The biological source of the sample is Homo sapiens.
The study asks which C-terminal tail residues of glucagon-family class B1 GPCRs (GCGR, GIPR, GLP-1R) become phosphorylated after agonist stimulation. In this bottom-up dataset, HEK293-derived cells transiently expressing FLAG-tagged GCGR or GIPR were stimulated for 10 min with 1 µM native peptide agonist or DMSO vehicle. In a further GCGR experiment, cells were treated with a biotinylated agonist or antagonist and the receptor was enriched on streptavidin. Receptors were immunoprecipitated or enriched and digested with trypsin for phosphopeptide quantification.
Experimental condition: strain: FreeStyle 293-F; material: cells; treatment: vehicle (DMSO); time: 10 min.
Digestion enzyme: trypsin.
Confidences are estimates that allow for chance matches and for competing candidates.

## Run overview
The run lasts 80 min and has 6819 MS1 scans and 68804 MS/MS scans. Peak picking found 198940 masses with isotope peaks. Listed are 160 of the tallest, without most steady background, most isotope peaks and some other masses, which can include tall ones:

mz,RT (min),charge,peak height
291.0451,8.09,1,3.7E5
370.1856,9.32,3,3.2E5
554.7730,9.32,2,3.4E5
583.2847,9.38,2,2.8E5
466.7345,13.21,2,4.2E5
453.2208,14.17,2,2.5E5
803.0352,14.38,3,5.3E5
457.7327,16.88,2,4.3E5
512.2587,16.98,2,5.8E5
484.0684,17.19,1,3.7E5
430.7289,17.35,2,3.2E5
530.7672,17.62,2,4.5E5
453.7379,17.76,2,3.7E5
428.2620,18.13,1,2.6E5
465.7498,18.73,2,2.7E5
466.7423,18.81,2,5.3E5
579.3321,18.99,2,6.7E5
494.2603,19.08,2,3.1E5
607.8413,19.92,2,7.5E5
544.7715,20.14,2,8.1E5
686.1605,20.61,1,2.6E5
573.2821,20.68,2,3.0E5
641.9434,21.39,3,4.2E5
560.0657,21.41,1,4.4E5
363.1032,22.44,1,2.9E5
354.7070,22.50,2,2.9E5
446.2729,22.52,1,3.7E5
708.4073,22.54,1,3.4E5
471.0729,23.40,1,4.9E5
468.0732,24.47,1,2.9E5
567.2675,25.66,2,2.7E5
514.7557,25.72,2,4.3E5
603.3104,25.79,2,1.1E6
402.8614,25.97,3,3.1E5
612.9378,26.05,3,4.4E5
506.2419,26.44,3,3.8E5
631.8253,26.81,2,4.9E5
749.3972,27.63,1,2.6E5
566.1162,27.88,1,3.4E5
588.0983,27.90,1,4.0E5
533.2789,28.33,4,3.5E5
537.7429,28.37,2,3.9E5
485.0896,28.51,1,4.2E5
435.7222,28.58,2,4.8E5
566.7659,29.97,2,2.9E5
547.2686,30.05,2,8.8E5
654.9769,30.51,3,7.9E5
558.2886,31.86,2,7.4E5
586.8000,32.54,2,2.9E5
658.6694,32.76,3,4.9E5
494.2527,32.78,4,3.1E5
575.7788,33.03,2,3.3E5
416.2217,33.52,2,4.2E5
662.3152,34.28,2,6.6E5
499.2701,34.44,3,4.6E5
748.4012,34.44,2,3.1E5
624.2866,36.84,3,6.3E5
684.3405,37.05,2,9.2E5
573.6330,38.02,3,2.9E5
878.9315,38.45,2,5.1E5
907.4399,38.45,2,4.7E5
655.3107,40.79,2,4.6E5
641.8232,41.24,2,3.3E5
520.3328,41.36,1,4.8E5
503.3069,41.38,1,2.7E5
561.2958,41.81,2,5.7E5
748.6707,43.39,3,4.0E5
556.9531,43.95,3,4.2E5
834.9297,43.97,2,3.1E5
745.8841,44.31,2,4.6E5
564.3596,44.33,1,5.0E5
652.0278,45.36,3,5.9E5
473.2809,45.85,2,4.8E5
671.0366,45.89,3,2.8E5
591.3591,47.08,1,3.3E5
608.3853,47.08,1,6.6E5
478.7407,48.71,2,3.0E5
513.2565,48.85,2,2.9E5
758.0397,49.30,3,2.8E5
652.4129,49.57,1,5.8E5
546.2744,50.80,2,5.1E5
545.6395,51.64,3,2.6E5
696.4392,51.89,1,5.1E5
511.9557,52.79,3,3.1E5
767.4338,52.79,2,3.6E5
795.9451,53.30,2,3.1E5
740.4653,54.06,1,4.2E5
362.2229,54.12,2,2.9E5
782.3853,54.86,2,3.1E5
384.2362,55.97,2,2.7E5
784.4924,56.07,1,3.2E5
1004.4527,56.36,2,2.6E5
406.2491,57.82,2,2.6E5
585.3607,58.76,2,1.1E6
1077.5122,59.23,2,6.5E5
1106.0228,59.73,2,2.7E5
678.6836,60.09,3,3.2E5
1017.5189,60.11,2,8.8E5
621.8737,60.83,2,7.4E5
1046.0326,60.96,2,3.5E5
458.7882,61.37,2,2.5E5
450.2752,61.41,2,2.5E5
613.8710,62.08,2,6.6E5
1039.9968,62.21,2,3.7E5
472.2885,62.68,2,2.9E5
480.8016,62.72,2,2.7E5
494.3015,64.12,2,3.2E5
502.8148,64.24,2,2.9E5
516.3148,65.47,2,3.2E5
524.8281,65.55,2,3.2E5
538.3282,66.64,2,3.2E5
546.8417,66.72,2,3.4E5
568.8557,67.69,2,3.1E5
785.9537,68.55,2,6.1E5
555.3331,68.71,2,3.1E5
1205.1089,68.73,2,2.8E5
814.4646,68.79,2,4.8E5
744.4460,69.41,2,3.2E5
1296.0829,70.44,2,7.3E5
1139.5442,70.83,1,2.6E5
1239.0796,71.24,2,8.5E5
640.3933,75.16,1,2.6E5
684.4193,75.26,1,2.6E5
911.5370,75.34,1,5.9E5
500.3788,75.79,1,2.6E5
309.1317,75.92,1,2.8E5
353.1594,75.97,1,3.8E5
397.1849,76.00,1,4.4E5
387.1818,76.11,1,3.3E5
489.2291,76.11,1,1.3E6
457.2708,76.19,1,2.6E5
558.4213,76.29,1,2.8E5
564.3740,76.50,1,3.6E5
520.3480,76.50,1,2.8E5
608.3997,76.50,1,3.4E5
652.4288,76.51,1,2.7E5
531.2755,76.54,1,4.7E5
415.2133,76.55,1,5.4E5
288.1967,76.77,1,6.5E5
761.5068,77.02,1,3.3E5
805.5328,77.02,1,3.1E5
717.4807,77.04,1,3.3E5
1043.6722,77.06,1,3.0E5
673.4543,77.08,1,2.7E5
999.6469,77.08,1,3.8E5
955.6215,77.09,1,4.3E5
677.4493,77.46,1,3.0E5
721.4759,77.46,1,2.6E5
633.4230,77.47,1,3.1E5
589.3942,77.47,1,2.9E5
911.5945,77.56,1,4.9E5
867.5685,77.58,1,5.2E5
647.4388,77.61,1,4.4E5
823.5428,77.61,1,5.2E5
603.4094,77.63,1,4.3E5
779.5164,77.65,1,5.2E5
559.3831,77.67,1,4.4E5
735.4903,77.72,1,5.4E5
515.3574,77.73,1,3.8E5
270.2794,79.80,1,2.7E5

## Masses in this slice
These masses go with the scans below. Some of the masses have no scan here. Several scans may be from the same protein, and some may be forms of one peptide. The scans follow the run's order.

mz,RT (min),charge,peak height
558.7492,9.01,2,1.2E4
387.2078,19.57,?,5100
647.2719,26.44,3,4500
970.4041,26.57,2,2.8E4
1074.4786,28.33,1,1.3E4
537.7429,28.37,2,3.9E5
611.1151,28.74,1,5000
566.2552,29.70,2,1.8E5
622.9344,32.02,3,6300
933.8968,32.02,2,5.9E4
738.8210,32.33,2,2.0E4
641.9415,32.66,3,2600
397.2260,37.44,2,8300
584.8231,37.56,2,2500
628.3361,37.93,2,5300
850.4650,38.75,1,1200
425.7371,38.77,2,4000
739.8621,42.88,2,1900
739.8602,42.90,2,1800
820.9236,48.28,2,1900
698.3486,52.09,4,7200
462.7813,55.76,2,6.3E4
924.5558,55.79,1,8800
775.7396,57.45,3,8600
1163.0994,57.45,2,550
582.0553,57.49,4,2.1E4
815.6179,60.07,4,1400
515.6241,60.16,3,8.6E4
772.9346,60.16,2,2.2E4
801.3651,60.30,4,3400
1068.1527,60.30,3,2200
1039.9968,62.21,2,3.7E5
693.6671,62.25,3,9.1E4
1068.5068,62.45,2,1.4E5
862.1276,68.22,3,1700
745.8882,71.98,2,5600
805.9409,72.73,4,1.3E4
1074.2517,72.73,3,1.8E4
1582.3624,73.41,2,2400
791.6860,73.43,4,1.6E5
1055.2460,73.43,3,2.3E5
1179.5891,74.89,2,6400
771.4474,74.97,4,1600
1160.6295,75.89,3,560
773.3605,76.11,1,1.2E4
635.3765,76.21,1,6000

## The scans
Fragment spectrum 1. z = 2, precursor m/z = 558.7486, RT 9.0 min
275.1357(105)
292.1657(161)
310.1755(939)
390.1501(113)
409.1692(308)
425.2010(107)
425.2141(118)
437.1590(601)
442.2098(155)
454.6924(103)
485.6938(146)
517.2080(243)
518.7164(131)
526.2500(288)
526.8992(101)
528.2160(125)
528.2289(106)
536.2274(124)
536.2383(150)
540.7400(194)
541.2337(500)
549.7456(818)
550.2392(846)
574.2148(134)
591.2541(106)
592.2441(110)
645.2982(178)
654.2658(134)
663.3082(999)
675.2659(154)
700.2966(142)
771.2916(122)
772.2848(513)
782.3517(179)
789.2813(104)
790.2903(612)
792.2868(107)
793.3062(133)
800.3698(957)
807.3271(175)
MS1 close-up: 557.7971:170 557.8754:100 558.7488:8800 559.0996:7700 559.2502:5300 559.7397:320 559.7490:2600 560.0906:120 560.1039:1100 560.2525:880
Possible peptides:
#1 QM(cam)HHTDYK (0.45)
#2 (cam)-QMHHTDYK (0.15)
Interpreted peaks (top candidate):
y2	310.1755
y3	425.2010
y4	526.2500
y5	663.3082
y6	800.3698
b4	591.2541
b6	807.3271
b7(2+)	485.6938
y2-18	292.1657
y5-18	645.2982
y6-18	782.3517
b3-17	437.1590
b4-17	574.2148
b5-17	675.2659
b6-17	790.2903
p-18(2+)	549.7456
p-17(2+)	550.2392

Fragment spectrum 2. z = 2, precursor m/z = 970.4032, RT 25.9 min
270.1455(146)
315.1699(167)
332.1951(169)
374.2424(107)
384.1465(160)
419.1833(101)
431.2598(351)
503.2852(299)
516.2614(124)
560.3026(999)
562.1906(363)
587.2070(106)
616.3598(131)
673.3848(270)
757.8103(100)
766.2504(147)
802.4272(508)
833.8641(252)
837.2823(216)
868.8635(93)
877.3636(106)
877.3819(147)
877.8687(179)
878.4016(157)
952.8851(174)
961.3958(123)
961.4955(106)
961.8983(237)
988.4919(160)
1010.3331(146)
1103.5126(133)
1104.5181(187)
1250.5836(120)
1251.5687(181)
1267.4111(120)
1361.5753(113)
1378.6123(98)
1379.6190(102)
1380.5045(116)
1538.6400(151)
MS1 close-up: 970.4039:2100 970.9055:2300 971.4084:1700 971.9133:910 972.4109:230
Possible peptides:
#1 DASQC(cam)QM(ox)DGEEIE(cam)VQK (0.45)
#2 DASQC(cam)QM(ox)DGEEIEVQK(cam) (0.15)
Interpreted peaks (top candidate):
y3	374.2424
y4	560.3026
y5	673.3848
y6	802.4272
y8	988.4919
y9	1103.5126
y11	1378.6123
y12	1538.6400
y14(2+)	877.3636
b5	562.1906
b7	837.2823
b11	1267.4111
b12	1380.5045
y11-17	1361.5753
y14-17(2+)	868.8635
b4-18	384.1465
p-18(2+)	961.3958
y14(2+) M+1	877.8687
p-18(2+) M+1	961.8983
y11 M+1	1379.6190

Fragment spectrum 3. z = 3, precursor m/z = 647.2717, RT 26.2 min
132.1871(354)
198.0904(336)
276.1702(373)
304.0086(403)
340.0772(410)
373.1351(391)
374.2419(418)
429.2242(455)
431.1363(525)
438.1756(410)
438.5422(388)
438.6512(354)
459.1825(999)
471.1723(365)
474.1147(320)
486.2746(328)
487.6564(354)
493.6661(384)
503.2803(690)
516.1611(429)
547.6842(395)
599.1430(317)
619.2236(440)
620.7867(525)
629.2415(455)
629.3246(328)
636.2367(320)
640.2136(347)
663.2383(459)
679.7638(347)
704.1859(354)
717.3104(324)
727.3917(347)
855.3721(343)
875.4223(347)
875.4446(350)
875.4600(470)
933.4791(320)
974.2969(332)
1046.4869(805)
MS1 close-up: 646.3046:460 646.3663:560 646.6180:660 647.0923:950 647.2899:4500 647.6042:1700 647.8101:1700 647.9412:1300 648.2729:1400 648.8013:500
Possible peptides:
#1 (cam)-DASQC(cam)QM(ox)DGEEIEVQK (0.35)
Interpreted peaks:
y3	374.2419
y4	503.2803
y9	1046.4869
b4	459.1825
b5	619.2236
y6-18	727.3917
y7-17(2+)	429.2242

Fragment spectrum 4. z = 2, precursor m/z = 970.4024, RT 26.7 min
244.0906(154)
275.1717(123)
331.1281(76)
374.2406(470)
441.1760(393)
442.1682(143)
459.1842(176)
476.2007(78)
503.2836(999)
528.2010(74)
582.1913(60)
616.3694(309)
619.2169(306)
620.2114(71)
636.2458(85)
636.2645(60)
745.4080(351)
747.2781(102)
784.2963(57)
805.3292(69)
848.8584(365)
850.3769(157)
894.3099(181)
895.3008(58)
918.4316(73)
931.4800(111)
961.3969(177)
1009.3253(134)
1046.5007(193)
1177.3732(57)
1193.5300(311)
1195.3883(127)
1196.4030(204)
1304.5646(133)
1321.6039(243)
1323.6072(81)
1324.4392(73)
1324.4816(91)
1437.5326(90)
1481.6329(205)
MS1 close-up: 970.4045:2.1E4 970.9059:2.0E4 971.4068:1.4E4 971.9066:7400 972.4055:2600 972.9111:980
Possible peptides:
#1 (cam)-DASQC(cam)QM(ox)DGEEIEVQK (0.70)
Interpreted peaks:
y2	275.1717
y3	374.2406
y4	503.2836
y5	616.3694
y6	745.4080
y8	931.4800
y9	1046.5007
y10	1193.5300
y11	1321.6039
y12	1481.6329
y13(2+)	805.3292
y14(2+)	848.8584
b2	244.0906
b3	331.1281
b4	459.1842
b5	619.2169
b6	747.2781
b7	894.3099
b8	1009.3253
b10	1195.3883
b11	1324.4392
b12	1437.5326
y11-17	1304.5646
b4-18	441.1760
b10-18	1177.3732
p-18(2+)	961.3969

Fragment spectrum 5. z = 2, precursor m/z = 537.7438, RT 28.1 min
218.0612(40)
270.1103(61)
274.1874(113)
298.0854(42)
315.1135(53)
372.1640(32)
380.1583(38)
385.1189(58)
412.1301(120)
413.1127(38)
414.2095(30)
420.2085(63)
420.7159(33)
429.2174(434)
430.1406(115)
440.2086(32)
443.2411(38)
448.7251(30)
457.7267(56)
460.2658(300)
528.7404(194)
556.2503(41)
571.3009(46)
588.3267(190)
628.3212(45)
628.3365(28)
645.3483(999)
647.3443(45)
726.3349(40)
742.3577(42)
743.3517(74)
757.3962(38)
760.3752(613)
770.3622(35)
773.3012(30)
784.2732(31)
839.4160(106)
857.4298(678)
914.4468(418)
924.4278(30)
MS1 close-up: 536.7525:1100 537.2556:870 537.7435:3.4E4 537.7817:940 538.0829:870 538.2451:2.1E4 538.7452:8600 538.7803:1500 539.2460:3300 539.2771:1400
Possible peptides:
#1 C(cam)GPDGQWVR (0.99)
Interpreted peaks:
y2	274.1874
y3	460.2658
y4	588.3267
y5	645.3483
y6	760.3752
y7	857.4298
y7(2+)	429.2174
y8	914.4468
y8(2+)	457.7267
b2	218.0612
b3	315.1135
b4	430.1406
y3-17	443.2411
y4-17	571.3009
y5-17	628.3212
y6-18	742.3577
y6-17	743.3517
y7-18	839.4160
y7-18(2+)	420.2085
y8-18(2+)	448.7251
b4-18	412.1301
b7-17	784.2732
p-18(2+)	528.7404
internal GPD	270.1103

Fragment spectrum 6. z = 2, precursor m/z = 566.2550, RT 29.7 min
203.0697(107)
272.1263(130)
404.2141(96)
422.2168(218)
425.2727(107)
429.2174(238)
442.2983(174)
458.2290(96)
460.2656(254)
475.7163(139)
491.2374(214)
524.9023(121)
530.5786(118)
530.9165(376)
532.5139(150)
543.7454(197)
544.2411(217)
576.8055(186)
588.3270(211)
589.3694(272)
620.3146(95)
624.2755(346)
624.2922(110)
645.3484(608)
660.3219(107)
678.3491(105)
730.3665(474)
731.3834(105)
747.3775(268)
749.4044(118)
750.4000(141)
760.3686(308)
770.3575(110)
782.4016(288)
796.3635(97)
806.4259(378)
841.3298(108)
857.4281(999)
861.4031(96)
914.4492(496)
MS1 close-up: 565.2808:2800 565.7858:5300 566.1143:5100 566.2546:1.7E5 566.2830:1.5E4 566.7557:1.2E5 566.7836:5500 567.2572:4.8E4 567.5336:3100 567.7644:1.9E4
Possible peptides: no peptide assigned

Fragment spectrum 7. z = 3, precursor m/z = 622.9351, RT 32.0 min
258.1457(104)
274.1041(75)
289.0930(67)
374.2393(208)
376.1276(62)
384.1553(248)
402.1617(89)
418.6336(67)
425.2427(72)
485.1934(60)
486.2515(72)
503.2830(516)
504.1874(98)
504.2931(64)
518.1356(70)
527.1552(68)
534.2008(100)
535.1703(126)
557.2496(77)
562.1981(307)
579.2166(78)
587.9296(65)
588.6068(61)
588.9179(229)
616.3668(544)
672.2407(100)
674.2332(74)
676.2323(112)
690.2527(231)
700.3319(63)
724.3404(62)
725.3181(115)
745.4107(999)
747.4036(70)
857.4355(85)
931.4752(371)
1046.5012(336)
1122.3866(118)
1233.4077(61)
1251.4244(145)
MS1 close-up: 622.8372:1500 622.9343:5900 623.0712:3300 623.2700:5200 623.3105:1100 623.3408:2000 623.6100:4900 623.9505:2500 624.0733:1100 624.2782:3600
Possible peptides:
#1 DASQC(cam)QMDGEEIEVQK (0.99)
Interpreted peaks:
y3	374.2393
y4	503.2830
y5	616.3668
y6	745.4107
y8	931.4752
y9	1046.5012
b3	274.1041
b4	402.1617
b5	562.1981
b6	690.2527
b10	1122.3866
b11	1251.4244
y2-17	258.1457
y4-17	486.2515
b4-18	384.1553
b6-18	672.2407
b11-18	1233.4077
a5	534.2008
internal SQC(cam)	376.1276
internal SQC(cam)Q	504.1874

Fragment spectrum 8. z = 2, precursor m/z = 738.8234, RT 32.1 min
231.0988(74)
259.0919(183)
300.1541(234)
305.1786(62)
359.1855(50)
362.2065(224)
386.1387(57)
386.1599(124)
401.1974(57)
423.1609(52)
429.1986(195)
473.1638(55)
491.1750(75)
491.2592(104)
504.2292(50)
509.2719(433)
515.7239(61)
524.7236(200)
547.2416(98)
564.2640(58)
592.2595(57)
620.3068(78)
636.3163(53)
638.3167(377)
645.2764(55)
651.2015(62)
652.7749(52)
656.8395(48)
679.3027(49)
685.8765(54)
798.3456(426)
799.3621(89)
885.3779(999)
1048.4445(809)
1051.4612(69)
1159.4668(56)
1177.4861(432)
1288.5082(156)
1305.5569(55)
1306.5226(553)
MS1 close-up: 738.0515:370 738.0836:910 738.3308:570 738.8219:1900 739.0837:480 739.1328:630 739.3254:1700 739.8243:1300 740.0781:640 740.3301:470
Possible peptides:
#1 AVEEYSC(cam)EFGSAK (0.99)
Interpreted peaks:
y3	305.1786
y4	362.2065
y5	509.2719
y6	638.3167
y7	798.3456
y8	885.3779
y9	1048.4445
y9(2+)	524.7236
y10	1177.4861
y11	1306.5226
b3	300.1541
b4	429.1986
b5	592.2595
b6	679.3027
y5-18	491.2592
y6-18	620.3068
y9-18(2+)	515.7239
y10-18	1159.4668
y11-18	1288.5082
a5	564.2640
internal EE-28	231.0988
internal EE	259.0919

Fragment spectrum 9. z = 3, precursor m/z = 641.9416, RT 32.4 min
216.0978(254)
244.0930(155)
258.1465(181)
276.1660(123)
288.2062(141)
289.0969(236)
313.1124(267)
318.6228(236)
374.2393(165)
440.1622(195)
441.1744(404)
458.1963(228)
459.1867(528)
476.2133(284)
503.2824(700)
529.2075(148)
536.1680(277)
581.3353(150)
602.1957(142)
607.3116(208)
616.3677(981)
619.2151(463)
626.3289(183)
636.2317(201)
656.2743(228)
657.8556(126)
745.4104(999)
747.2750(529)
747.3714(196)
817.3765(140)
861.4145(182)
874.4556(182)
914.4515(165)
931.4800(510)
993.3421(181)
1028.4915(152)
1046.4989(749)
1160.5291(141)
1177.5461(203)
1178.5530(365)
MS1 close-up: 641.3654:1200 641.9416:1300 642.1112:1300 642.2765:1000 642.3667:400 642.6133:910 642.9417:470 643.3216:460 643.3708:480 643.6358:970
Against scan 7, this peptide measures about 57.02 Da heavier. The peaks in common include that scan's y3, y4, y5, y6, y8 and y9. Moved by the same mass: that scan's b4 to 459.1867, b5 to 619.2151, b6 to 747.2750.
Possible peptides:
#1 (cam)-DASQC(cam)QMDGEEIEVQK (0.75)
Interpreted peaks:
y3	374.2393
y4	503.2824
y5	616.3677
y6	745.4104
y7	874.4556
y8	931.4800
y9	1046.4989
y10	1177.5461
b2	244.0930
b4	459.1867
b5	619.2151
b6	747.2750
b8	993.3421
y2-17	258.1465
y8-17	914.4515
y9-18	1028.4915
y10-17	1160.5291
b3-18	313.1124
b4-18	441.1744
b5-17	602.1957
a2	216.0978
internal QC(cam)	289.0969

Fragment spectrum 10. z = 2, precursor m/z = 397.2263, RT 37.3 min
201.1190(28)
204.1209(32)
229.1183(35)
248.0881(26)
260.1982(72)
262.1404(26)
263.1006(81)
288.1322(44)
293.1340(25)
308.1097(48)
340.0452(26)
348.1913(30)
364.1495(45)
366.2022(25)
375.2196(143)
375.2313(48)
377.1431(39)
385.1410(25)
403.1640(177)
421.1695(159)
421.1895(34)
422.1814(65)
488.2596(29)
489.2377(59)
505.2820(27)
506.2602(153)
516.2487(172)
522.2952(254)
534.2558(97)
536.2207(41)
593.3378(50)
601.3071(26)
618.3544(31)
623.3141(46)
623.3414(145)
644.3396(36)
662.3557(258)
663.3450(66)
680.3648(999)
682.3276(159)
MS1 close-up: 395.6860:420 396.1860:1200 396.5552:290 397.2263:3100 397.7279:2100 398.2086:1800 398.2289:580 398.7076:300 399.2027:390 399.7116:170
Possible peptides:
#1 IGTFDLK (0.98)
Interpreted peaks:
y2	260.1982
y4	522.2952
y5	623.3414
y6	680.3648
b5	534.2558
y6-18	662.3557
y6-17	663.3450
b5-18	516.2487
a5	506.2602
internal DL	229.1183
internal TFD	364.1495

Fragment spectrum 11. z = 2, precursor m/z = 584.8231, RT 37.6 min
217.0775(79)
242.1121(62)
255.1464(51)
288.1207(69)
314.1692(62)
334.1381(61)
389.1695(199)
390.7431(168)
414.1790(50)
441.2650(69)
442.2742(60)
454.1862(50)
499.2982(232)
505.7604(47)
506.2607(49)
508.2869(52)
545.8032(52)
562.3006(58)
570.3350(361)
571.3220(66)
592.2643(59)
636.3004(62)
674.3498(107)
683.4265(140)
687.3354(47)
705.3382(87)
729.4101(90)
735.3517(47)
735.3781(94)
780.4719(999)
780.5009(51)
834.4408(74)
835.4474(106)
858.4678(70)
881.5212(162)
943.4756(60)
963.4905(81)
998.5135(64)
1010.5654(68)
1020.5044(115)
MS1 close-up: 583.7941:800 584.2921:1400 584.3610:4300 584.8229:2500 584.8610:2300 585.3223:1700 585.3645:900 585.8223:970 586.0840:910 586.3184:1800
Possible peptides:
#1 SAETPLAGGLPR (0.99)
Interpreted peaks:
y4	442.2742
y5	499.2982
y6	570.3350
y7	683.4265
y8	780.4719
y8(2+)	390.7431
y9	881.5212
y9(2+)	441.2650
y10	1010.5654
b3	288.1207
b4	389.1695
y2-17	255.1464

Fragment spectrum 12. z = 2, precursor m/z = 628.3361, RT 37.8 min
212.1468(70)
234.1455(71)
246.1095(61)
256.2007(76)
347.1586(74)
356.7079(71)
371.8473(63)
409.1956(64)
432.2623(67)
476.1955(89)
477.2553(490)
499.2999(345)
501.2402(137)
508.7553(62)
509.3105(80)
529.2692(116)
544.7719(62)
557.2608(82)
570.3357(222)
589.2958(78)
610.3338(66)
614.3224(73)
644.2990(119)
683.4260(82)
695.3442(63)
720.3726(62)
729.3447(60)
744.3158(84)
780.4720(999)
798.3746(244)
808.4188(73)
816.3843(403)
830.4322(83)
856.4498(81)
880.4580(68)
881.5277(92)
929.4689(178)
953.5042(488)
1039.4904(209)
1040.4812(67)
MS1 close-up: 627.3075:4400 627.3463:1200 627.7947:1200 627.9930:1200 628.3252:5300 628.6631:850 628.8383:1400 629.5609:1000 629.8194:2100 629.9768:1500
Against scan 11, the neutral mass is about 87.03 Da heavier. Recurring here: scan 11's y5, y6, y7, y8 and y9. Moved by the same mass: scan 11's b4 to 476.1955 (b5 here).
Possible peptides:
#1 SSAETPLAGGLPR (0.99)
Interpreted peaks:
y5	499.2999
y6	570.3357
y7	683.4260
y8	780.4720
y9	881.5277
b3	246.1095
b5	476.1955
y9-18(2+)	432.2623
internal PLAGGL	509.3105

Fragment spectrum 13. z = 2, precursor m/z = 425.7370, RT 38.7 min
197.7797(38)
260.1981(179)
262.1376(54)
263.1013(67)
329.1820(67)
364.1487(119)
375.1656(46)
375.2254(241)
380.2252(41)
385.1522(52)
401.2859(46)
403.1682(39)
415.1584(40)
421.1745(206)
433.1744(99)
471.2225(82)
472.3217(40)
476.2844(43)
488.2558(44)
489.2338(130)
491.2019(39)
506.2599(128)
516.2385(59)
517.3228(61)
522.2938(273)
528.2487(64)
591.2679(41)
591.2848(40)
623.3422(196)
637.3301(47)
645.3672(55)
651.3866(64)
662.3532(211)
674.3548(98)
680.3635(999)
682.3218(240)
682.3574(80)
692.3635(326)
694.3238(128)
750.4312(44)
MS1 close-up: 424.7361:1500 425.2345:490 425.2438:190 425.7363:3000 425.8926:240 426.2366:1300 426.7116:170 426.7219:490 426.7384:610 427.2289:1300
Against scan 10, this peptide measures about 57.02 Da heavier. The peaks in common include scan 10's y2, y4, y5 and y6. Moved by the same mass: that scan's b5 to 591.2848.
Possible peptides:
#1 (cam)-IGTFDLK (0.90)
Interpreted peaks:
y2	260.1981
y3	375.2254
y4	522.2938
y5	623.3422
y6	680.3635
b3	329.1820
b5	591.2848
y6-18	662.3532
internal FD	263.1013
internal TFD	364.1487
internal GTFD	421.1745

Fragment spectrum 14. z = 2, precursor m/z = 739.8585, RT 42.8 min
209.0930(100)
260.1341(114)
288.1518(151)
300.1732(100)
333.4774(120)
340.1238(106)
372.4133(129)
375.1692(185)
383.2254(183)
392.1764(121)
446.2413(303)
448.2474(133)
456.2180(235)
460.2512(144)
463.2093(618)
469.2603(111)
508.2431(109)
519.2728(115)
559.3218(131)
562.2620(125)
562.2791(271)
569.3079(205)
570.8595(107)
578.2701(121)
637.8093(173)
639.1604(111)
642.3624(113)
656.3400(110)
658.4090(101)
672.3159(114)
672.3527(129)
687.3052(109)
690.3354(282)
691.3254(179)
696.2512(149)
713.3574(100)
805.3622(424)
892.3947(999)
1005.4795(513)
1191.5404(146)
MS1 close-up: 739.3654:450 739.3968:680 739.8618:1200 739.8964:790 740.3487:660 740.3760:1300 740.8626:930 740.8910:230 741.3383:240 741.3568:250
Possible peptides:
#1 VSTWLSDGAVAGC(cam)R (0.99)
Interpreted peaks:
y3	392.1764
y4	463.2093
y5	562.2791
y7	690.3354
y8	805.3622
y9	892.3947
y10	1005.4795
b3	288.1518
y12-18(2+)	637.8093
b5-18	569.3079
b6-18	656.3400
internal WL	300.1732
internal STW	375.1692

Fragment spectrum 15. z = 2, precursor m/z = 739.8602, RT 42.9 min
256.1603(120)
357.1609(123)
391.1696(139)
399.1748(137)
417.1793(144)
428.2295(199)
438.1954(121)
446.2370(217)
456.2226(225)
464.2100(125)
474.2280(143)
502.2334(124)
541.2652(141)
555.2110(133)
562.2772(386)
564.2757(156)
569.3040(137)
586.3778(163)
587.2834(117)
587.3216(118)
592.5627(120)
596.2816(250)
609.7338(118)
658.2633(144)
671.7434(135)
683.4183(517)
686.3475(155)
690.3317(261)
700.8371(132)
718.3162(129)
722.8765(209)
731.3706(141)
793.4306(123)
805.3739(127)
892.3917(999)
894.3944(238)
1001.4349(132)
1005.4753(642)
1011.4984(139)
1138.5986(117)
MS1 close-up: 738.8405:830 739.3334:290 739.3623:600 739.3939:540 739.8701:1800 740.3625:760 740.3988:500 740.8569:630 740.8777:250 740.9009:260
The same precursor as scan 14 and at about the same time. The peaks in common include that scan's y5, y7, y8, y9 and y10.
Possible peptides:
#1 VSTWLSDGAVAGC(cam)R (0.90)
Interpreted peaks:
y5	562.2772
y7	690.3317
y8	805.3739
y9	892.3917
y10	1005.4753
y11(2+)	596.2816
b4	474.2280
b5	587.3216
y9-17(2+)	438.1954
y11-18(2+)	587.2834
b4-18	456.2226
b5-18	569.3040
a4	446.2370

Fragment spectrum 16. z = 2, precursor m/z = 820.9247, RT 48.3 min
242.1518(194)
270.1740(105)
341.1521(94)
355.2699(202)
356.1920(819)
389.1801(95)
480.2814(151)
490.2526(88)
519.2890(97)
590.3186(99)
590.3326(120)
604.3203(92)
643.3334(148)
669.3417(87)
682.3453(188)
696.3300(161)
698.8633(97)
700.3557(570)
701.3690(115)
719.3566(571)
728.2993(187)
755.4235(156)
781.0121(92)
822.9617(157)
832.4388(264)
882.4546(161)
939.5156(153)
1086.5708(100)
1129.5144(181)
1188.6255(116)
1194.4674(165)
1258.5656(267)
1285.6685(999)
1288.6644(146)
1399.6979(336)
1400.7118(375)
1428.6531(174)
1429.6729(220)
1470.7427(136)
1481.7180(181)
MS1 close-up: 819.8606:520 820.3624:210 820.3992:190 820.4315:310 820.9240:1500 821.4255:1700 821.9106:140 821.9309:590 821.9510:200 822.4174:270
Possible peptides:
#1 (cam)-IANPDQLLTQDVEK (0.90)
Interpreted peaks:
y4	490.2526
y6	719.3566
y7	832.4388
y11	1285.6685
y11(2+)	643.3334
y12	1399.6979
y12(2+)	700.3557
y13	1470.7427
b2	242.1518
b3	356.1920
b6	696.3300
y12 M+1	1400.7118

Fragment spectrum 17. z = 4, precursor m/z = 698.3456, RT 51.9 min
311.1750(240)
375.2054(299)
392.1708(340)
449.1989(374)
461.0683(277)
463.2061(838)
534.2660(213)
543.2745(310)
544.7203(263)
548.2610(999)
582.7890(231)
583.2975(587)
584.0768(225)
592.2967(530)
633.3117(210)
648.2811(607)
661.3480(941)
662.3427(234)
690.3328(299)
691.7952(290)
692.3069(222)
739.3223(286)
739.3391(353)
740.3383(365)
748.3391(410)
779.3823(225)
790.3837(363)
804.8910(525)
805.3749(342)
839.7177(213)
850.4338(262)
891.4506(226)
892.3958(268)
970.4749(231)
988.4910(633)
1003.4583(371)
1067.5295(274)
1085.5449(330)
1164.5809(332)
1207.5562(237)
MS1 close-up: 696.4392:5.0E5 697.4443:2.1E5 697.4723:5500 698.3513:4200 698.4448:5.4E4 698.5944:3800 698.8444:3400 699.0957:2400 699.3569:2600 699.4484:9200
Possible peptides:
#1 (cam)-LYGDQC(cam)HHNLSLLPPPTELVC(cam)NR (0.50)
#2 LYGDQC(cam)HH(cam)NLSLLPPPTELVC(cam)NR (0.10)
#3 LYGDQC(cam)H(cam)HNLSLLPPPTELVC(cam)NR (0.10)
Interpreted peaks (top candidate):
y3	449.1989
y4	548.2610
y5	661.3480
y6	790.3837
y7	891.4506
y8	988.4910
y9	1085.5449
y9(2+)	543.2745
b10(2+)	648.2811
b11(2+)	691.7952
b12(2+)	748.3391
b13(2+)	804.8910
y8-18	970.4749
y9-18	1067.5295
y9-18(2+)	534.2660
y10-18	1164.5809
y10-18(2+)	582.7890
y10-17(2+)	583.2975
b12-18(2+)	739.3391

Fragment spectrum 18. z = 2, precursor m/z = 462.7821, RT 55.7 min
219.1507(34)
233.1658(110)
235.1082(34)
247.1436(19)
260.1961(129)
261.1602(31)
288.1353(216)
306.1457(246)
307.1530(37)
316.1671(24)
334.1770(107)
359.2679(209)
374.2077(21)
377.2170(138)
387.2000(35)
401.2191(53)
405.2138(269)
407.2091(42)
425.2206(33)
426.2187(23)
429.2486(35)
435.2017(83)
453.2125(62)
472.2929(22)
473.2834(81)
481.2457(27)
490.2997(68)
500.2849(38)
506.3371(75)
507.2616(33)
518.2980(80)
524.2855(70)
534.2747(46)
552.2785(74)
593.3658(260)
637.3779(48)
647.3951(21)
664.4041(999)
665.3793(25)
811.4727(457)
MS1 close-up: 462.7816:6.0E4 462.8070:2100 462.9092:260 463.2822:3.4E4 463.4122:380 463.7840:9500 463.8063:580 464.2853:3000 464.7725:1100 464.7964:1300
Possible peptides:
#1 LFASFVLK (0.99)
Interpreted peaks:
y2	260.1961
y3	359.2679
y4	506.3371
y5	593.3658
y6	664.4041
y7	811.4727
b2	261.1602
b4-18	401.2191
a2	233.1658
internal FV-28	219.1507
internal SF	235.1082
internal FV	247.1436
internal FAS-18	288.1353
internal FAS	306.1457
internal SFV-18	316.1671
internal SFV	334.1770
internal ASFV	405.2138
internal FASF	453.2125

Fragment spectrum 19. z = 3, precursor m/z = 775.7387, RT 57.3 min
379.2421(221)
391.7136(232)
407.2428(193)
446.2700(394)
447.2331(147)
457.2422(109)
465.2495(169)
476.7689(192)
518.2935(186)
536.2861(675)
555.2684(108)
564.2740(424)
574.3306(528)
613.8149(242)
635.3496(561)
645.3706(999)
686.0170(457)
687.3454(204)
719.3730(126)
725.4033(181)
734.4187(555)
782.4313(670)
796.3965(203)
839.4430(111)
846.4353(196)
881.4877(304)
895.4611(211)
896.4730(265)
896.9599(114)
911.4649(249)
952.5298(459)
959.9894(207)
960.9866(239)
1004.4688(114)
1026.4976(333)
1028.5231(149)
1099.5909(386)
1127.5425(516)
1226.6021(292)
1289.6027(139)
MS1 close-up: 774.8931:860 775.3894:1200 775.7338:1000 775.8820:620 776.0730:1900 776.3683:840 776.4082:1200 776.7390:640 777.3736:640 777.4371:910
Possible peptides:
#1 LGVHEVVFAFVTDEHAQGTLR (0.99)
Interpreted peaks:
y4	446.2700
y5	574.3306
y6	645.3706
y7	782.4313
y7(2+)	391.7136
y8	911.4649
y9	1026.4976
y10	1127.5425
y10(2+)	564.2740
y11	1226.6021
y11(2+)	613.8149
y12(2+)	687.3454
y14(2+)	796.3965
y16(2+)	895.4611
y17(2+)	959.9894
y18(2+)	1028.5231
y18(3+)	686.0170
b4	407.2428
b5	536.2861
b6	635.3496
b7	734.4187
b8	881.4877
b9	952.5298
b9(2+)	476.7689
b10	1099.5909
y8-18(2+)	447.2331
y10-18(2+)	555.2684
a4	379.2421
internal VFAF	465.2495

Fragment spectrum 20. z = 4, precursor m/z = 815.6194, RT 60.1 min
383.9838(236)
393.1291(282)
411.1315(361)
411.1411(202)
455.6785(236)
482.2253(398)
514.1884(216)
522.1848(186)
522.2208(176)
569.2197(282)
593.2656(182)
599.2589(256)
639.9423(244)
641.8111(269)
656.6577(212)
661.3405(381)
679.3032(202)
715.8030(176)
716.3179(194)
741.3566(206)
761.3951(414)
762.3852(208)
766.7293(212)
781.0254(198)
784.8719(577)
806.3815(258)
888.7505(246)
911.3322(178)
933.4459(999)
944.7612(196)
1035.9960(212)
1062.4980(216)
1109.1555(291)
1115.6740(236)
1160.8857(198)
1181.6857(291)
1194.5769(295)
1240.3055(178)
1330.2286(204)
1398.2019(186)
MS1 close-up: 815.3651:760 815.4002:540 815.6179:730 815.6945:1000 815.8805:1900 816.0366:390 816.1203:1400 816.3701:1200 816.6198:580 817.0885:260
Possible peptides:
#1 YSC(cam)WPDTPANTTANISC(cam)PWYLPWH(cam)HK (0.20)
#2 YSC(cam)WPDTPANTTANISC(cam)PWYLPWHH(cam)K (0.20)
Interpreted peaks (top candidate):
y5	761.3951
y14(2+)	933.4459
b3	411.1315
b3-18	393.1291

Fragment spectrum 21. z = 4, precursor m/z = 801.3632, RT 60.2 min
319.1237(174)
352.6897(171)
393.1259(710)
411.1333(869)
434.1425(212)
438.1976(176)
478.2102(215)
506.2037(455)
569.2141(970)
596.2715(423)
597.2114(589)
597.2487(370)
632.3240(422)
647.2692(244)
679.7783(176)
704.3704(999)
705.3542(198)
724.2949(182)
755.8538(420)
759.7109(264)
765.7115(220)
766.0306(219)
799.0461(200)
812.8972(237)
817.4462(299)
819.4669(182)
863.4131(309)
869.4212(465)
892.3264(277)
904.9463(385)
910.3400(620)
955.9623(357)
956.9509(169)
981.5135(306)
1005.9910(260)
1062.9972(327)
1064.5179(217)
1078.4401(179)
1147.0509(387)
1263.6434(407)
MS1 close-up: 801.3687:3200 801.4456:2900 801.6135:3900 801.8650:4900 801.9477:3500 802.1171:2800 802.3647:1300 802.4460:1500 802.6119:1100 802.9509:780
Possible peptides:
#1 YSC(cam)WPDTPANTTANISC(cam)PWYLPWHHK (0.90)
Interpreted peaks:
y5	704.3704
y5(2+)	352.6897
y6	817.4462
y9	1263.6434
y9(2+)	632.3240
y11(2+)	755.8538
y13(2+)	869.4212
y14(2+)	904.9463
y16(2+)	1005.9910
y17(2+)	1062.9972
y19(2+)	1147.0509
b3	411.1333
b4	597.2114
b7	910.3400
b9	1078.4401
b3-18	393.1259
b7-18	892.3264
a4	569.2141
internal PDTPAN	596.2715

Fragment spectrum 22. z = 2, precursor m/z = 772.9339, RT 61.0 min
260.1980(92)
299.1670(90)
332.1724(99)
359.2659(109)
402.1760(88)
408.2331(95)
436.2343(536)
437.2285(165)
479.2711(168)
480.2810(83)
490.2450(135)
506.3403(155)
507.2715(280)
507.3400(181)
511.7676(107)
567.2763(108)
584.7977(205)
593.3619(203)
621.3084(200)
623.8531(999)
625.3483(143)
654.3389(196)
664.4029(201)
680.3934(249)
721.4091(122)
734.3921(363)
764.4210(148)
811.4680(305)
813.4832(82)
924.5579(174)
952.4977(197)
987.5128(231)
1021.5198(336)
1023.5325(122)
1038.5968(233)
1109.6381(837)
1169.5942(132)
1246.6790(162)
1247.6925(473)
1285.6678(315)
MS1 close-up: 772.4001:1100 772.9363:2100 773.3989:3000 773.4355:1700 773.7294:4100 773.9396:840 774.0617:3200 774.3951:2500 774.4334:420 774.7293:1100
Compared with scan 18, this peptide measures about 620.30 Da heavier. Shared peaks include scan 18's y2, y3, y4, y5, y6 and y7.
Possible peptides:
#1 NAIHANLFASFVLK (0.99)
Interpreted peaks:
y2	260.1980
y3	359.2659
y4	506.3403
y5	593.3619
y6	664.4029
y7	811.4680
y8	924.5579
y9	1038.5968
y10	1109.6381
y11	1246.6790
y11(2+)	623.8531
y12(2+)	680.3934
b3	299.1670
b4	436.2343
b5	507.2715
b6	621.3084
b7	734.3921
b9	952.4977
b12	1285.6678
b5-17	490.2450
b10-18	1021.5198
b11-17	1169.5942
b11-18(2+)	584.7977
a4	408.2331
a5	479.2711
p-17(2+)	764.4210

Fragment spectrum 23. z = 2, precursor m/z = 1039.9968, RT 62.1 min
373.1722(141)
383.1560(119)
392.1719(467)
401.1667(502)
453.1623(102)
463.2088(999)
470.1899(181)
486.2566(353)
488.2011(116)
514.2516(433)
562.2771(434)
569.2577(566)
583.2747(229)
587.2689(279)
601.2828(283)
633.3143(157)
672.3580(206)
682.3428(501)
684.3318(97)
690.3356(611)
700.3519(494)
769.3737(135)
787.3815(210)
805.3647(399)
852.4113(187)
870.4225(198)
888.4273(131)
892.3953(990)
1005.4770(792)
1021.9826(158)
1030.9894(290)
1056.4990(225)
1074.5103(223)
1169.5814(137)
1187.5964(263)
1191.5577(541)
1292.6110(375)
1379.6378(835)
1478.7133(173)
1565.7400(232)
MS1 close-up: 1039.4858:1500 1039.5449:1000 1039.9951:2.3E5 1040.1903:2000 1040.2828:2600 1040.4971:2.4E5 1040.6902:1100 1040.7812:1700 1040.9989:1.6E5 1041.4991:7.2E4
Relative to scan 15, this peptide measures about 600.27 Da heavier. The peaks in common include that scan's y5, y7, y8, y9 and y10. Moved by the same mass: that scan's b4 to 1074.5103 (b10 here), b5 to 1187.5964 (b11 here).
Possible peptides:
#1 IGDDLSVSTWLSDGAVAGC(cam)R (0.99)
Interpreted peaks:
y3	392.1719
y4	463.2088
y5	562.2771
y6	633.3143
y7	690.3356
y8	805.3647
y9	892.3953
y10	1005.4770
y11	1191.5577
y12	1292.6110
y13	1379.6378
y14	1478.7133
y15	1565.7400
b4	401.1667
b5	514.2516
b6	601.2828
b7	700.3519
b8	787.3815
b9	888.4273
b10	1074.5103
b11	1187.5964
b4-18	383.1560
b6-18	583.2747
b7-18	682.3428
b8-18	769.3737
b9-18	870.4225
b10-18	1056.4990
b11-18	1169.5814
a4	373.1722
a5	486.2566
a7	672.3580
p-18(2+)	1030.9894

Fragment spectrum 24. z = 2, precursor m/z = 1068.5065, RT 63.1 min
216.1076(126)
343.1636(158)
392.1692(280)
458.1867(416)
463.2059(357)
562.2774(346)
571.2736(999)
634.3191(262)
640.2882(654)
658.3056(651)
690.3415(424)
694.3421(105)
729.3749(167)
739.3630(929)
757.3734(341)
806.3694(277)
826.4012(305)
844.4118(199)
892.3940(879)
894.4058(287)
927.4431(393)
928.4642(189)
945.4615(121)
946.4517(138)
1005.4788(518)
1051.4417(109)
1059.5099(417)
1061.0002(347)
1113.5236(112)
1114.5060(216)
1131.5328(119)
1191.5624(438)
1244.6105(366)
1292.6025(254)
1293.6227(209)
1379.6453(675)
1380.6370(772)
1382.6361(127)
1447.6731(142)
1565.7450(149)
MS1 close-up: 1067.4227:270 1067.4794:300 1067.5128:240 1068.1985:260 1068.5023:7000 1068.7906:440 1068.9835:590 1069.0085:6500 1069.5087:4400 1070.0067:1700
Against scan 23, this peptide measures about 57.02 Da heavier. The peaks in common include that scan's y5, y7, y9, y10, y11, y12, y13 and y15. Shifted by that mass: that scan's b4 to 458.1867, b5 to 571.2736, b6 to 658.3056, b7 to 757.3734, b8 to 844.4118.
Possible peptides:
#1 (cam)-IGDDLSVSTWLSDGAVAGC(cam)R (0.75)
Interpreted peaks:
y3	392.1692
y4	463.2059
y5	562.2774
y7	690.3415
y9	892.3940
y10	1005.4788
y11	1191.5624
y12	1292.6025
y13	1379.6453
y15	1565.7450
b3	343.1636
b4	458.1867
b5	571.2736
b6	658.3056
b7	757.3734
b8	844.4118
b9	945.4615
b10	1131.5328
b11	1244.6105
b6-18	640.2882
b7-18	739.3630
b8-18	826.4012
b9-18	927.4431
b10-18	1113.5236
a7	729.3749
p-18(2+)	1059.5099
y13 M+1	1380.6370

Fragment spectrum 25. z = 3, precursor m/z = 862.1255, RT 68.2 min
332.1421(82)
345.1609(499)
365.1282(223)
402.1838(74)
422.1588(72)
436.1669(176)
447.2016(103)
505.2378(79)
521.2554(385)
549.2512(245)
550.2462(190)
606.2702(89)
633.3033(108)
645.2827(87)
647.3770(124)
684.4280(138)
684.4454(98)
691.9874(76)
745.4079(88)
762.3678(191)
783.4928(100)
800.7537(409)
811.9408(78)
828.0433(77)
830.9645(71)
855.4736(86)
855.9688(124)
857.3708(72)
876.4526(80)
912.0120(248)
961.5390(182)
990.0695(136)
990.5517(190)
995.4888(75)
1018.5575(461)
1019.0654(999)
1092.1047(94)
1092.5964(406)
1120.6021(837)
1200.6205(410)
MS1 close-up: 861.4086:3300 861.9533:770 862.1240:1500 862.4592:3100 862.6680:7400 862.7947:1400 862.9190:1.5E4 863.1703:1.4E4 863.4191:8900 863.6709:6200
Possible peptides:
#1 ALC(cam)GFGGVLSC(cam)GLTHTAVVPLDLVK (0.90)
Interpreted peaks:
y6	684.4280
y7	783.4928
y15(2+)	811.9408
y16(2+)	855.4736
y17(2+)	912.0120
y18(2+)	961.5390
y19(2+)	990.0695
y20(2+)	1018.5575
y21(2+)	1092.1047
y22(2+)	1120.6021
y23(2+)	1200.6205
y23(3+)	800.7537
b3	345.1609
b4	402.1838
b5	549.2512
b6	606.2702
b8	762.3678
b7-18	645.2827
a5	521.2554
internal C(cam)GF	365.1282
y16(2+) M+1	855.9688
y20(2+) M+1	1019.0654

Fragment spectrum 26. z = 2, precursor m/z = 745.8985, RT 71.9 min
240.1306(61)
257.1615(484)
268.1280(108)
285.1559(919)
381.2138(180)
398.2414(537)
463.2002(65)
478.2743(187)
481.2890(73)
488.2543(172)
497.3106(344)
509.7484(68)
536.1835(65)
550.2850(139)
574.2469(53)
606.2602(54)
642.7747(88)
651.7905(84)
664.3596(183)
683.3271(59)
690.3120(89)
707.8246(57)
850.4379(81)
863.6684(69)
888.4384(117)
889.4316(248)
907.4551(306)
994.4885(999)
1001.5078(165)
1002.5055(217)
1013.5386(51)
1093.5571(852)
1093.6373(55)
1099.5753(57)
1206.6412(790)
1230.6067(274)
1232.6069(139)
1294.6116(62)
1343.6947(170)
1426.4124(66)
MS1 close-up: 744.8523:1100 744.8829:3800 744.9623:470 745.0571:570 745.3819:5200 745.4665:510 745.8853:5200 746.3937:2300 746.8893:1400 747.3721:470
Possible peptides:
#1 (cam)-NLLVSGWWGFVR (0.65)
Interpreted peaks:
y4	478.2743
y5	664.3596
y6	850.4379
y7	907.4551
y8	994.4885
y9	1093.5571
y10	1206.6412
b2	285.1559
b3	398.2414
b4	497.3106
b8	1013.5386
b2-17	268.1280
b3-17	381.2138
a2	257.1615

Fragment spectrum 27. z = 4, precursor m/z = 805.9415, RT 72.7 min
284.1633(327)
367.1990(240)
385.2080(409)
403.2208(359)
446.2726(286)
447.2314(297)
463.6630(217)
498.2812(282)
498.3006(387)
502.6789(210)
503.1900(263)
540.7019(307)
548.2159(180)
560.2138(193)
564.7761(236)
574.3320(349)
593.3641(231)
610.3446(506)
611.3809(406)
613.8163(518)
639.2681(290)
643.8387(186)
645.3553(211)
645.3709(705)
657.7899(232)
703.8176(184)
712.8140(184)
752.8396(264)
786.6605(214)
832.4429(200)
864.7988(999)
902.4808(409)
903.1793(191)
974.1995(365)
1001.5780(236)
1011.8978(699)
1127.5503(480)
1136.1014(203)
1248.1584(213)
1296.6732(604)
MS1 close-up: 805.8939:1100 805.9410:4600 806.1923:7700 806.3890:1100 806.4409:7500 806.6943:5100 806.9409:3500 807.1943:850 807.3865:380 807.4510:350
Possible peptides:
#1 STLTLIPLLGVH(cam)EVVFAFVTDEHAQGTLR (0.30)
#2 STLTLIPLLGVHE(cam)VVFAFVTDEHAQGTLR (0.05)
Interpreted peaks (top candidate):
y4	446.2726
y5	574.3320
y6	645.3709
y10	1127.5503
y11(2+)	613.8163
y22(2+)	1248.1584
y22(3+)	832.4429
y23(2+)	1296.6732
y23(3+)	864.7988
y24(3+)	902.4808
b4	403.2208
y8-18(2+)	447.2314
b3-18	284.1633
b4-18	385.2080
b5-18	498.3006
b6-18	611.3809

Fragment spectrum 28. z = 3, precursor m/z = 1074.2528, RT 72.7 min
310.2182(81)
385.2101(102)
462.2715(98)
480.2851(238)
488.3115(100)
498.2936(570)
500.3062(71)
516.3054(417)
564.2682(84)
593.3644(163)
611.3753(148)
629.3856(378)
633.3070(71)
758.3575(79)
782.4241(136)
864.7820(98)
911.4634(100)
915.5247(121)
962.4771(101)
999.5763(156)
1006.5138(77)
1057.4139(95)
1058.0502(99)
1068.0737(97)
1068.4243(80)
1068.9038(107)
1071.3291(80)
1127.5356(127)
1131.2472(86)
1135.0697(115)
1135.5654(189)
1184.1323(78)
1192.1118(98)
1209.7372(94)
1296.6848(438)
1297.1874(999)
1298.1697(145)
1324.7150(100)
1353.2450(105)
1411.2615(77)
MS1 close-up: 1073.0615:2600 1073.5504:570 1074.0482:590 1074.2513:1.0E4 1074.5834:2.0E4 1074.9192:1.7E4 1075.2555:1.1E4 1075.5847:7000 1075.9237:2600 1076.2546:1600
Possible peptides:
#1 STLTLIPLLGVH(cam)EVVFAFVTDEHAQGTLR (0.30)
#2 STLTLIPLLGVHE(cam)VVFAFVTDEHAQGTLR (0.05)
Interpreted peaks (top candidate):
y7	782.4241
y8	911.4634
y10	1127.5356
y10(2+)	564.2682
y20(2+)	1135.0697
y23(2+)	1296.6848
y24(2+)	1353.2450
b5	516.3054
b6	629.3856
b4-18	385.2101
b5-18	498.2936
b6-18	611.3753
b17-18(2+)	915.5247
y20(2+) M+1	1135.5654
y23(2+) M+1	1297.1874

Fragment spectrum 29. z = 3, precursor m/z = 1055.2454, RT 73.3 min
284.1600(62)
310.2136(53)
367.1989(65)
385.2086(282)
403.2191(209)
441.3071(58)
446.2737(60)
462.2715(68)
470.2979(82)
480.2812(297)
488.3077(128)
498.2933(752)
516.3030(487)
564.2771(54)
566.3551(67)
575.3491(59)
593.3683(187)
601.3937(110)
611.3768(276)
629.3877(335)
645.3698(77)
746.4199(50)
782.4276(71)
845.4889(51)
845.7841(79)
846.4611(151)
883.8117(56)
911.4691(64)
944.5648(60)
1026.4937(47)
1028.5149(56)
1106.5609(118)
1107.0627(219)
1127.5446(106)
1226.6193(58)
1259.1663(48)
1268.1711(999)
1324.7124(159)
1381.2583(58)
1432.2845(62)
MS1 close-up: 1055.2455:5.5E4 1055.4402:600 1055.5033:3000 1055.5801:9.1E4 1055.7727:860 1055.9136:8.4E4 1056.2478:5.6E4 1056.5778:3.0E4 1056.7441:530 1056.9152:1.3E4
Relative to scan 19, the neutral mass is about 838.52 Da heavier. The peaks in common include that scan's y6, y7, y8, y9, y10, y10(2+), y11 and y18(2+).
Possible peptides:
#1 STLTLIPLLGVHEVVFAFVTDEHAQGTLR (0.90)
Interpreted peaks:
y4	446.2737
y6	645.3698
y7	782.4276
y8	911.4691
y9	1026.4937
y10	1127.5446
y10(2+)	564.2771
y11	1226.6193
y18(2+)	1028.5149
y20(2+)	1106.5609
y23(2+)	1268.1711
y24(2+)	1324.7124
y25(2+)	1381.2583
b4	403.2191
b5	516.3030
b6	629.3877
y23-18(2+)	1259.1663
b3-18	284.1600
b4-18	385.2086
b5-18	498.2933
b6-18	611.3768
a5	488.3077
a6	601.3937
internal LTLI	441.3071
y20(2+) M+1	1107.0627

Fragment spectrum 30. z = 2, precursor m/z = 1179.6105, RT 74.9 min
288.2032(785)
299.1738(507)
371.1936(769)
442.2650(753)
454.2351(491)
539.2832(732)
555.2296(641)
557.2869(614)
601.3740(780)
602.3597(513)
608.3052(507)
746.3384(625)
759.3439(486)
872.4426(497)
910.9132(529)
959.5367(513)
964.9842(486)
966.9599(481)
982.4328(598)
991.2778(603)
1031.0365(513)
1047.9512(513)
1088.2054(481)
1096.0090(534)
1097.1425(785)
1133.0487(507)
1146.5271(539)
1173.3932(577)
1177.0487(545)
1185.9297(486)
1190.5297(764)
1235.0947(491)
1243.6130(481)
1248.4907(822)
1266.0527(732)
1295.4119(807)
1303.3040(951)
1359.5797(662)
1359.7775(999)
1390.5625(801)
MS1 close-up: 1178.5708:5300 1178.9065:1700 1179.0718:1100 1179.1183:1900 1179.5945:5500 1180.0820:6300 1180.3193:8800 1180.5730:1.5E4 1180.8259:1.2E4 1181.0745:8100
Possible peptides: no confident match

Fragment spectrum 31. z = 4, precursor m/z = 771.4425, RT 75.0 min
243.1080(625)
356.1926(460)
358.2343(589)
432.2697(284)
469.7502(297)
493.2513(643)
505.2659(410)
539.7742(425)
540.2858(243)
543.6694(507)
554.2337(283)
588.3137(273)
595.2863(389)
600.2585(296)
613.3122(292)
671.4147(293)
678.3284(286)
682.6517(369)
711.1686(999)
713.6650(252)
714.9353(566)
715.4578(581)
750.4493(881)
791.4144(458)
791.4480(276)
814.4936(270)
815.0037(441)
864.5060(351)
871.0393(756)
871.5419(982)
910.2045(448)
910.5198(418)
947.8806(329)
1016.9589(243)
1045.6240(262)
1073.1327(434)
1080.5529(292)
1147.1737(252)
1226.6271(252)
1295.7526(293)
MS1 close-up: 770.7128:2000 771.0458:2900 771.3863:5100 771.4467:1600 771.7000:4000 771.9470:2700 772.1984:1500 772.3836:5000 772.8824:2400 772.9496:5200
Possible peptides:
#1 (cam)-NAIHANLFASFVLKASSVLVIDGLLRTR (0.75)
Interpreted peaks:
y3	432.2697
y6	715.4578
y6(2+)	358.2343
y12(2+)	671.4147
y13(2+)	714.9353
y14(2+)	750.4493
y15(2+)	814.4936
y16(2+)	871.0393
y20(2+)	1073.1327
y24(2+)	1295.7526
y25(4+)	682.6517
b2	243.1080
b3	356.1926
b4	493.2513
b6	678.3284
b7	791.4144
b8(2+)	469.7502
b9(2+)	505.2659
b10-18(2+)	539.7742
b11-18(2+)	613.3122
y16(2+) M+1	871.5419

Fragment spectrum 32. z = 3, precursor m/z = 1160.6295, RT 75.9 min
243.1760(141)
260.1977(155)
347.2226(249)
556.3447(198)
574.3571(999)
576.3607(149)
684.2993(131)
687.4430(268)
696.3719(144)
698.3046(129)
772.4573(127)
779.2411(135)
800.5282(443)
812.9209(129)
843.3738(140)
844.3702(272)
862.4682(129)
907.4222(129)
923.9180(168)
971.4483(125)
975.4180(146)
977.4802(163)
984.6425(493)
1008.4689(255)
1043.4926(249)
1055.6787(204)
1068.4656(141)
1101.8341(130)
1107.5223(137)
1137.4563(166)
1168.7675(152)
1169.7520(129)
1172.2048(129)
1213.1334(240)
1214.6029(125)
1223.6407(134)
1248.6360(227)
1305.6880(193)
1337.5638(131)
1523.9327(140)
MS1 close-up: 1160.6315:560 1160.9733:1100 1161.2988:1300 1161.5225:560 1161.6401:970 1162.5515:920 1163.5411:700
Possible peptides:
#1 MYSSFQVMYTVGYSLSLGALLLALAILGGLSKL (0.90)
Interpreted peaks:
y2	260.1977
y3	347.2226
y6	574.3571
y7	687.4430
y8	800.5282
y10	984.6425
y11	1055.6787
y12	1168.7675
y24(2+)	1172.2048
b7	843.3738
b9	1137.4563
b11	1337.5638
y6-18	556.3447

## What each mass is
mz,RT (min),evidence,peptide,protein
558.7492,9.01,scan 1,QM(cam)HHTDYK (only a guess),"GCGR, if the peptide is right"
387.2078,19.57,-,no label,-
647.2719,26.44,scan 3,(cam)-DASQC(cam)QM(ox)DGEEIEVQK (only a guess),"GCGR, if the peptide is right"
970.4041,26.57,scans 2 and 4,(cam)-DASQC(cam)QM(ox)DGEEIEVQK (uncertain),"GCGR, if the peptide is right"
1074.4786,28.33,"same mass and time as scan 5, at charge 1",C(cam)GPDGQWVR,GCGR
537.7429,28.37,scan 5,C(cam)GPDGQWVR,GCGR
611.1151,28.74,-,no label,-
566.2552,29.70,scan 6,no label,-
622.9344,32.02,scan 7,DASQC(cam)QMDGEEIEVQK,GCGR
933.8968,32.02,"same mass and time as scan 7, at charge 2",DASQC(cam)QMDGEEIEVQK,GCGR
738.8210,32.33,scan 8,AVEEYSC(cam)EFGSAK,SLC25A3
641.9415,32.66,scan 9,(cam)-DASQC(cam)QMDGEEIEVQK (uncertain),"GCGR, if the peptide is right"
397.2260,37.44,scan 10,IGTFDLK,LBR
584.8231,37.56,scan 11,SAETPLAGGLPR,GCGR
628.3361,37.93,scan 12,SSAETPLAGGLPR,GCGR
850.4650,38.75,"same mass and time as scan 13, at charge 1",(cam)-IGTFDLK,LBR
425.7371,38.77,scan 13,(cam)-IGTFDLK,LBR
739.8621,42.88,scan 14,VSTWLSDGAVAGC(cam)R,GCGR
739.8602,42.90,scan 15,VSTWLSDGAVAGC(cam)R,GCGR
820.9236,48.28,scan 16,(cam)-IANPDQLLTQDVEK,ABCD3
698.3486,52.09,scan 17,(cam)-LYGDQC(cam)HHNLSLLPPPTELVC(cam)NR (only a guess),"GCGR, if the peptide is right"
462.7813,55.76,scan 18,LFASFVLK,GCGR
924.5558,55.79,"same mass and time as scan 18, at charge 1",LFASFVLK,GCGR
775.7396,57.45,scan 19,LGVHEVVFAFVTDEHAQGTLR,GCGR
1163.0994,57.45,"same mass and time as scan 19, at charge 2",LGVHEVVFAFVTDEHAQGTLR,GCGR
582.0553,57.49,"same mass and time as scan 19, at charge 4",LGVHEVVFAFVTDEHAQGTLR,GCGR
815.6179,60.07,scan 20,YSC(cam)WPDTPANTTANISC(cam)PWYLPWH(cam)HK (only a guess),"GCGR, if the peptide is right"
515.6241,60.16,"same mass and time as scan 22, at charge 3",NAIHANLFASFVLK,GCGR
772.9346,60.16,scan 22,NAIHANLFASFVLK,GCGR
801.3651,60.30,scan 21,YSC(cam)WPDTPANTTANISC(cam)PWYLPWHHK,GCGR
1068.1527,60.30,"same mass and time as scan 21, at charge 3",YSC(cam)WPDTPANTTANISC(cam)PWYLPWHHK,GCGR
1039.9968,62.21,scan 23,IGDDLSVSTWLSDGAVAGC(cam)R,GCGR
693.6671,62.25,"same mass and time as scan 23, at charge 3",IGDDLSVSTWLSDGAVAGC(cam)R,GCGR
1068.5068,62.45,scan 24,(cam)-IGDDLSVSTWLSDGAVAGC(cam)R (uncertain),"GCGR, if the peptide is right"
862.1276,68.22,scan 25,ALC(cam)GFGGVLSC(cam)GLTHTAVVPLDLVK,SLC25A3
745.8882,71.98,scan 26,(cam)-NLLVSGWWGFVR (uncertain),"LBR, if the peptide is right"
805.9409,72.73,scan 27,STLTLIPLLGVH(cam)EVVFAFVTDEHAQGTLR (only a guess),"GCGR, if the peptide is right"
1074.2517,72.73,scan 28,STLTLIPLLGVH(cam)EVVFAFVTDEHAQGTLR (only a guess),"GCGR, if the peptide is right"
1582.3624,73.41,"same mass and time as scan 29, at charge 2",STLTLIPLLGVHEVVFAFVTDEHAQGTLR,GCGR
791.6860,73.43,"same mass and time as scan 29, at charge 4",STLTLIPLLGVHEVVFAFVTDEHAQGTLR,GCGR
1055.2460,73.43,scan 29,STLTLIPLLGVHEVVFAFVTDEHAQGTLR,GCGR
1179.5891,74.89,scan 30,no label,-
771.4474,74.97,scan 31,(cam)-NAIHANLFASFVLKASSVLVIDGLLRTR (uncertain),"GCGR, if the peptide is right"
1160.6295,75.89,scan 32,MYSSFQVMYTVGYSLSLGALLLALAILGGLSKL,GCGR
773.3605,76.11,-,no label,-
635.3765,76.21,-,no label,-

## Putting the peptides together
- Scans 5, 7, 11, 12, 14, 15, 18, 19, 21, 22, 23, 29 and 32: 12 peptides of Glucagon receptor (GCGR, P47871). These scans cover residues 65-90, 100-108, 117-132, 137-169, 174-187, 206-225, 350-378 and 459-471 of its 477 residues. Scans 1, 2, 3, 4, 9, 17, 20, 24, 27, 28 and 31 may belong here too.
- Scans 8 and 25: 2 peptides of Isoform B of Solute carrier family 25 member 3 (SLC25A3, Q00325-2). These scans cover residues 50-62 and 65-89 of its 361 residues.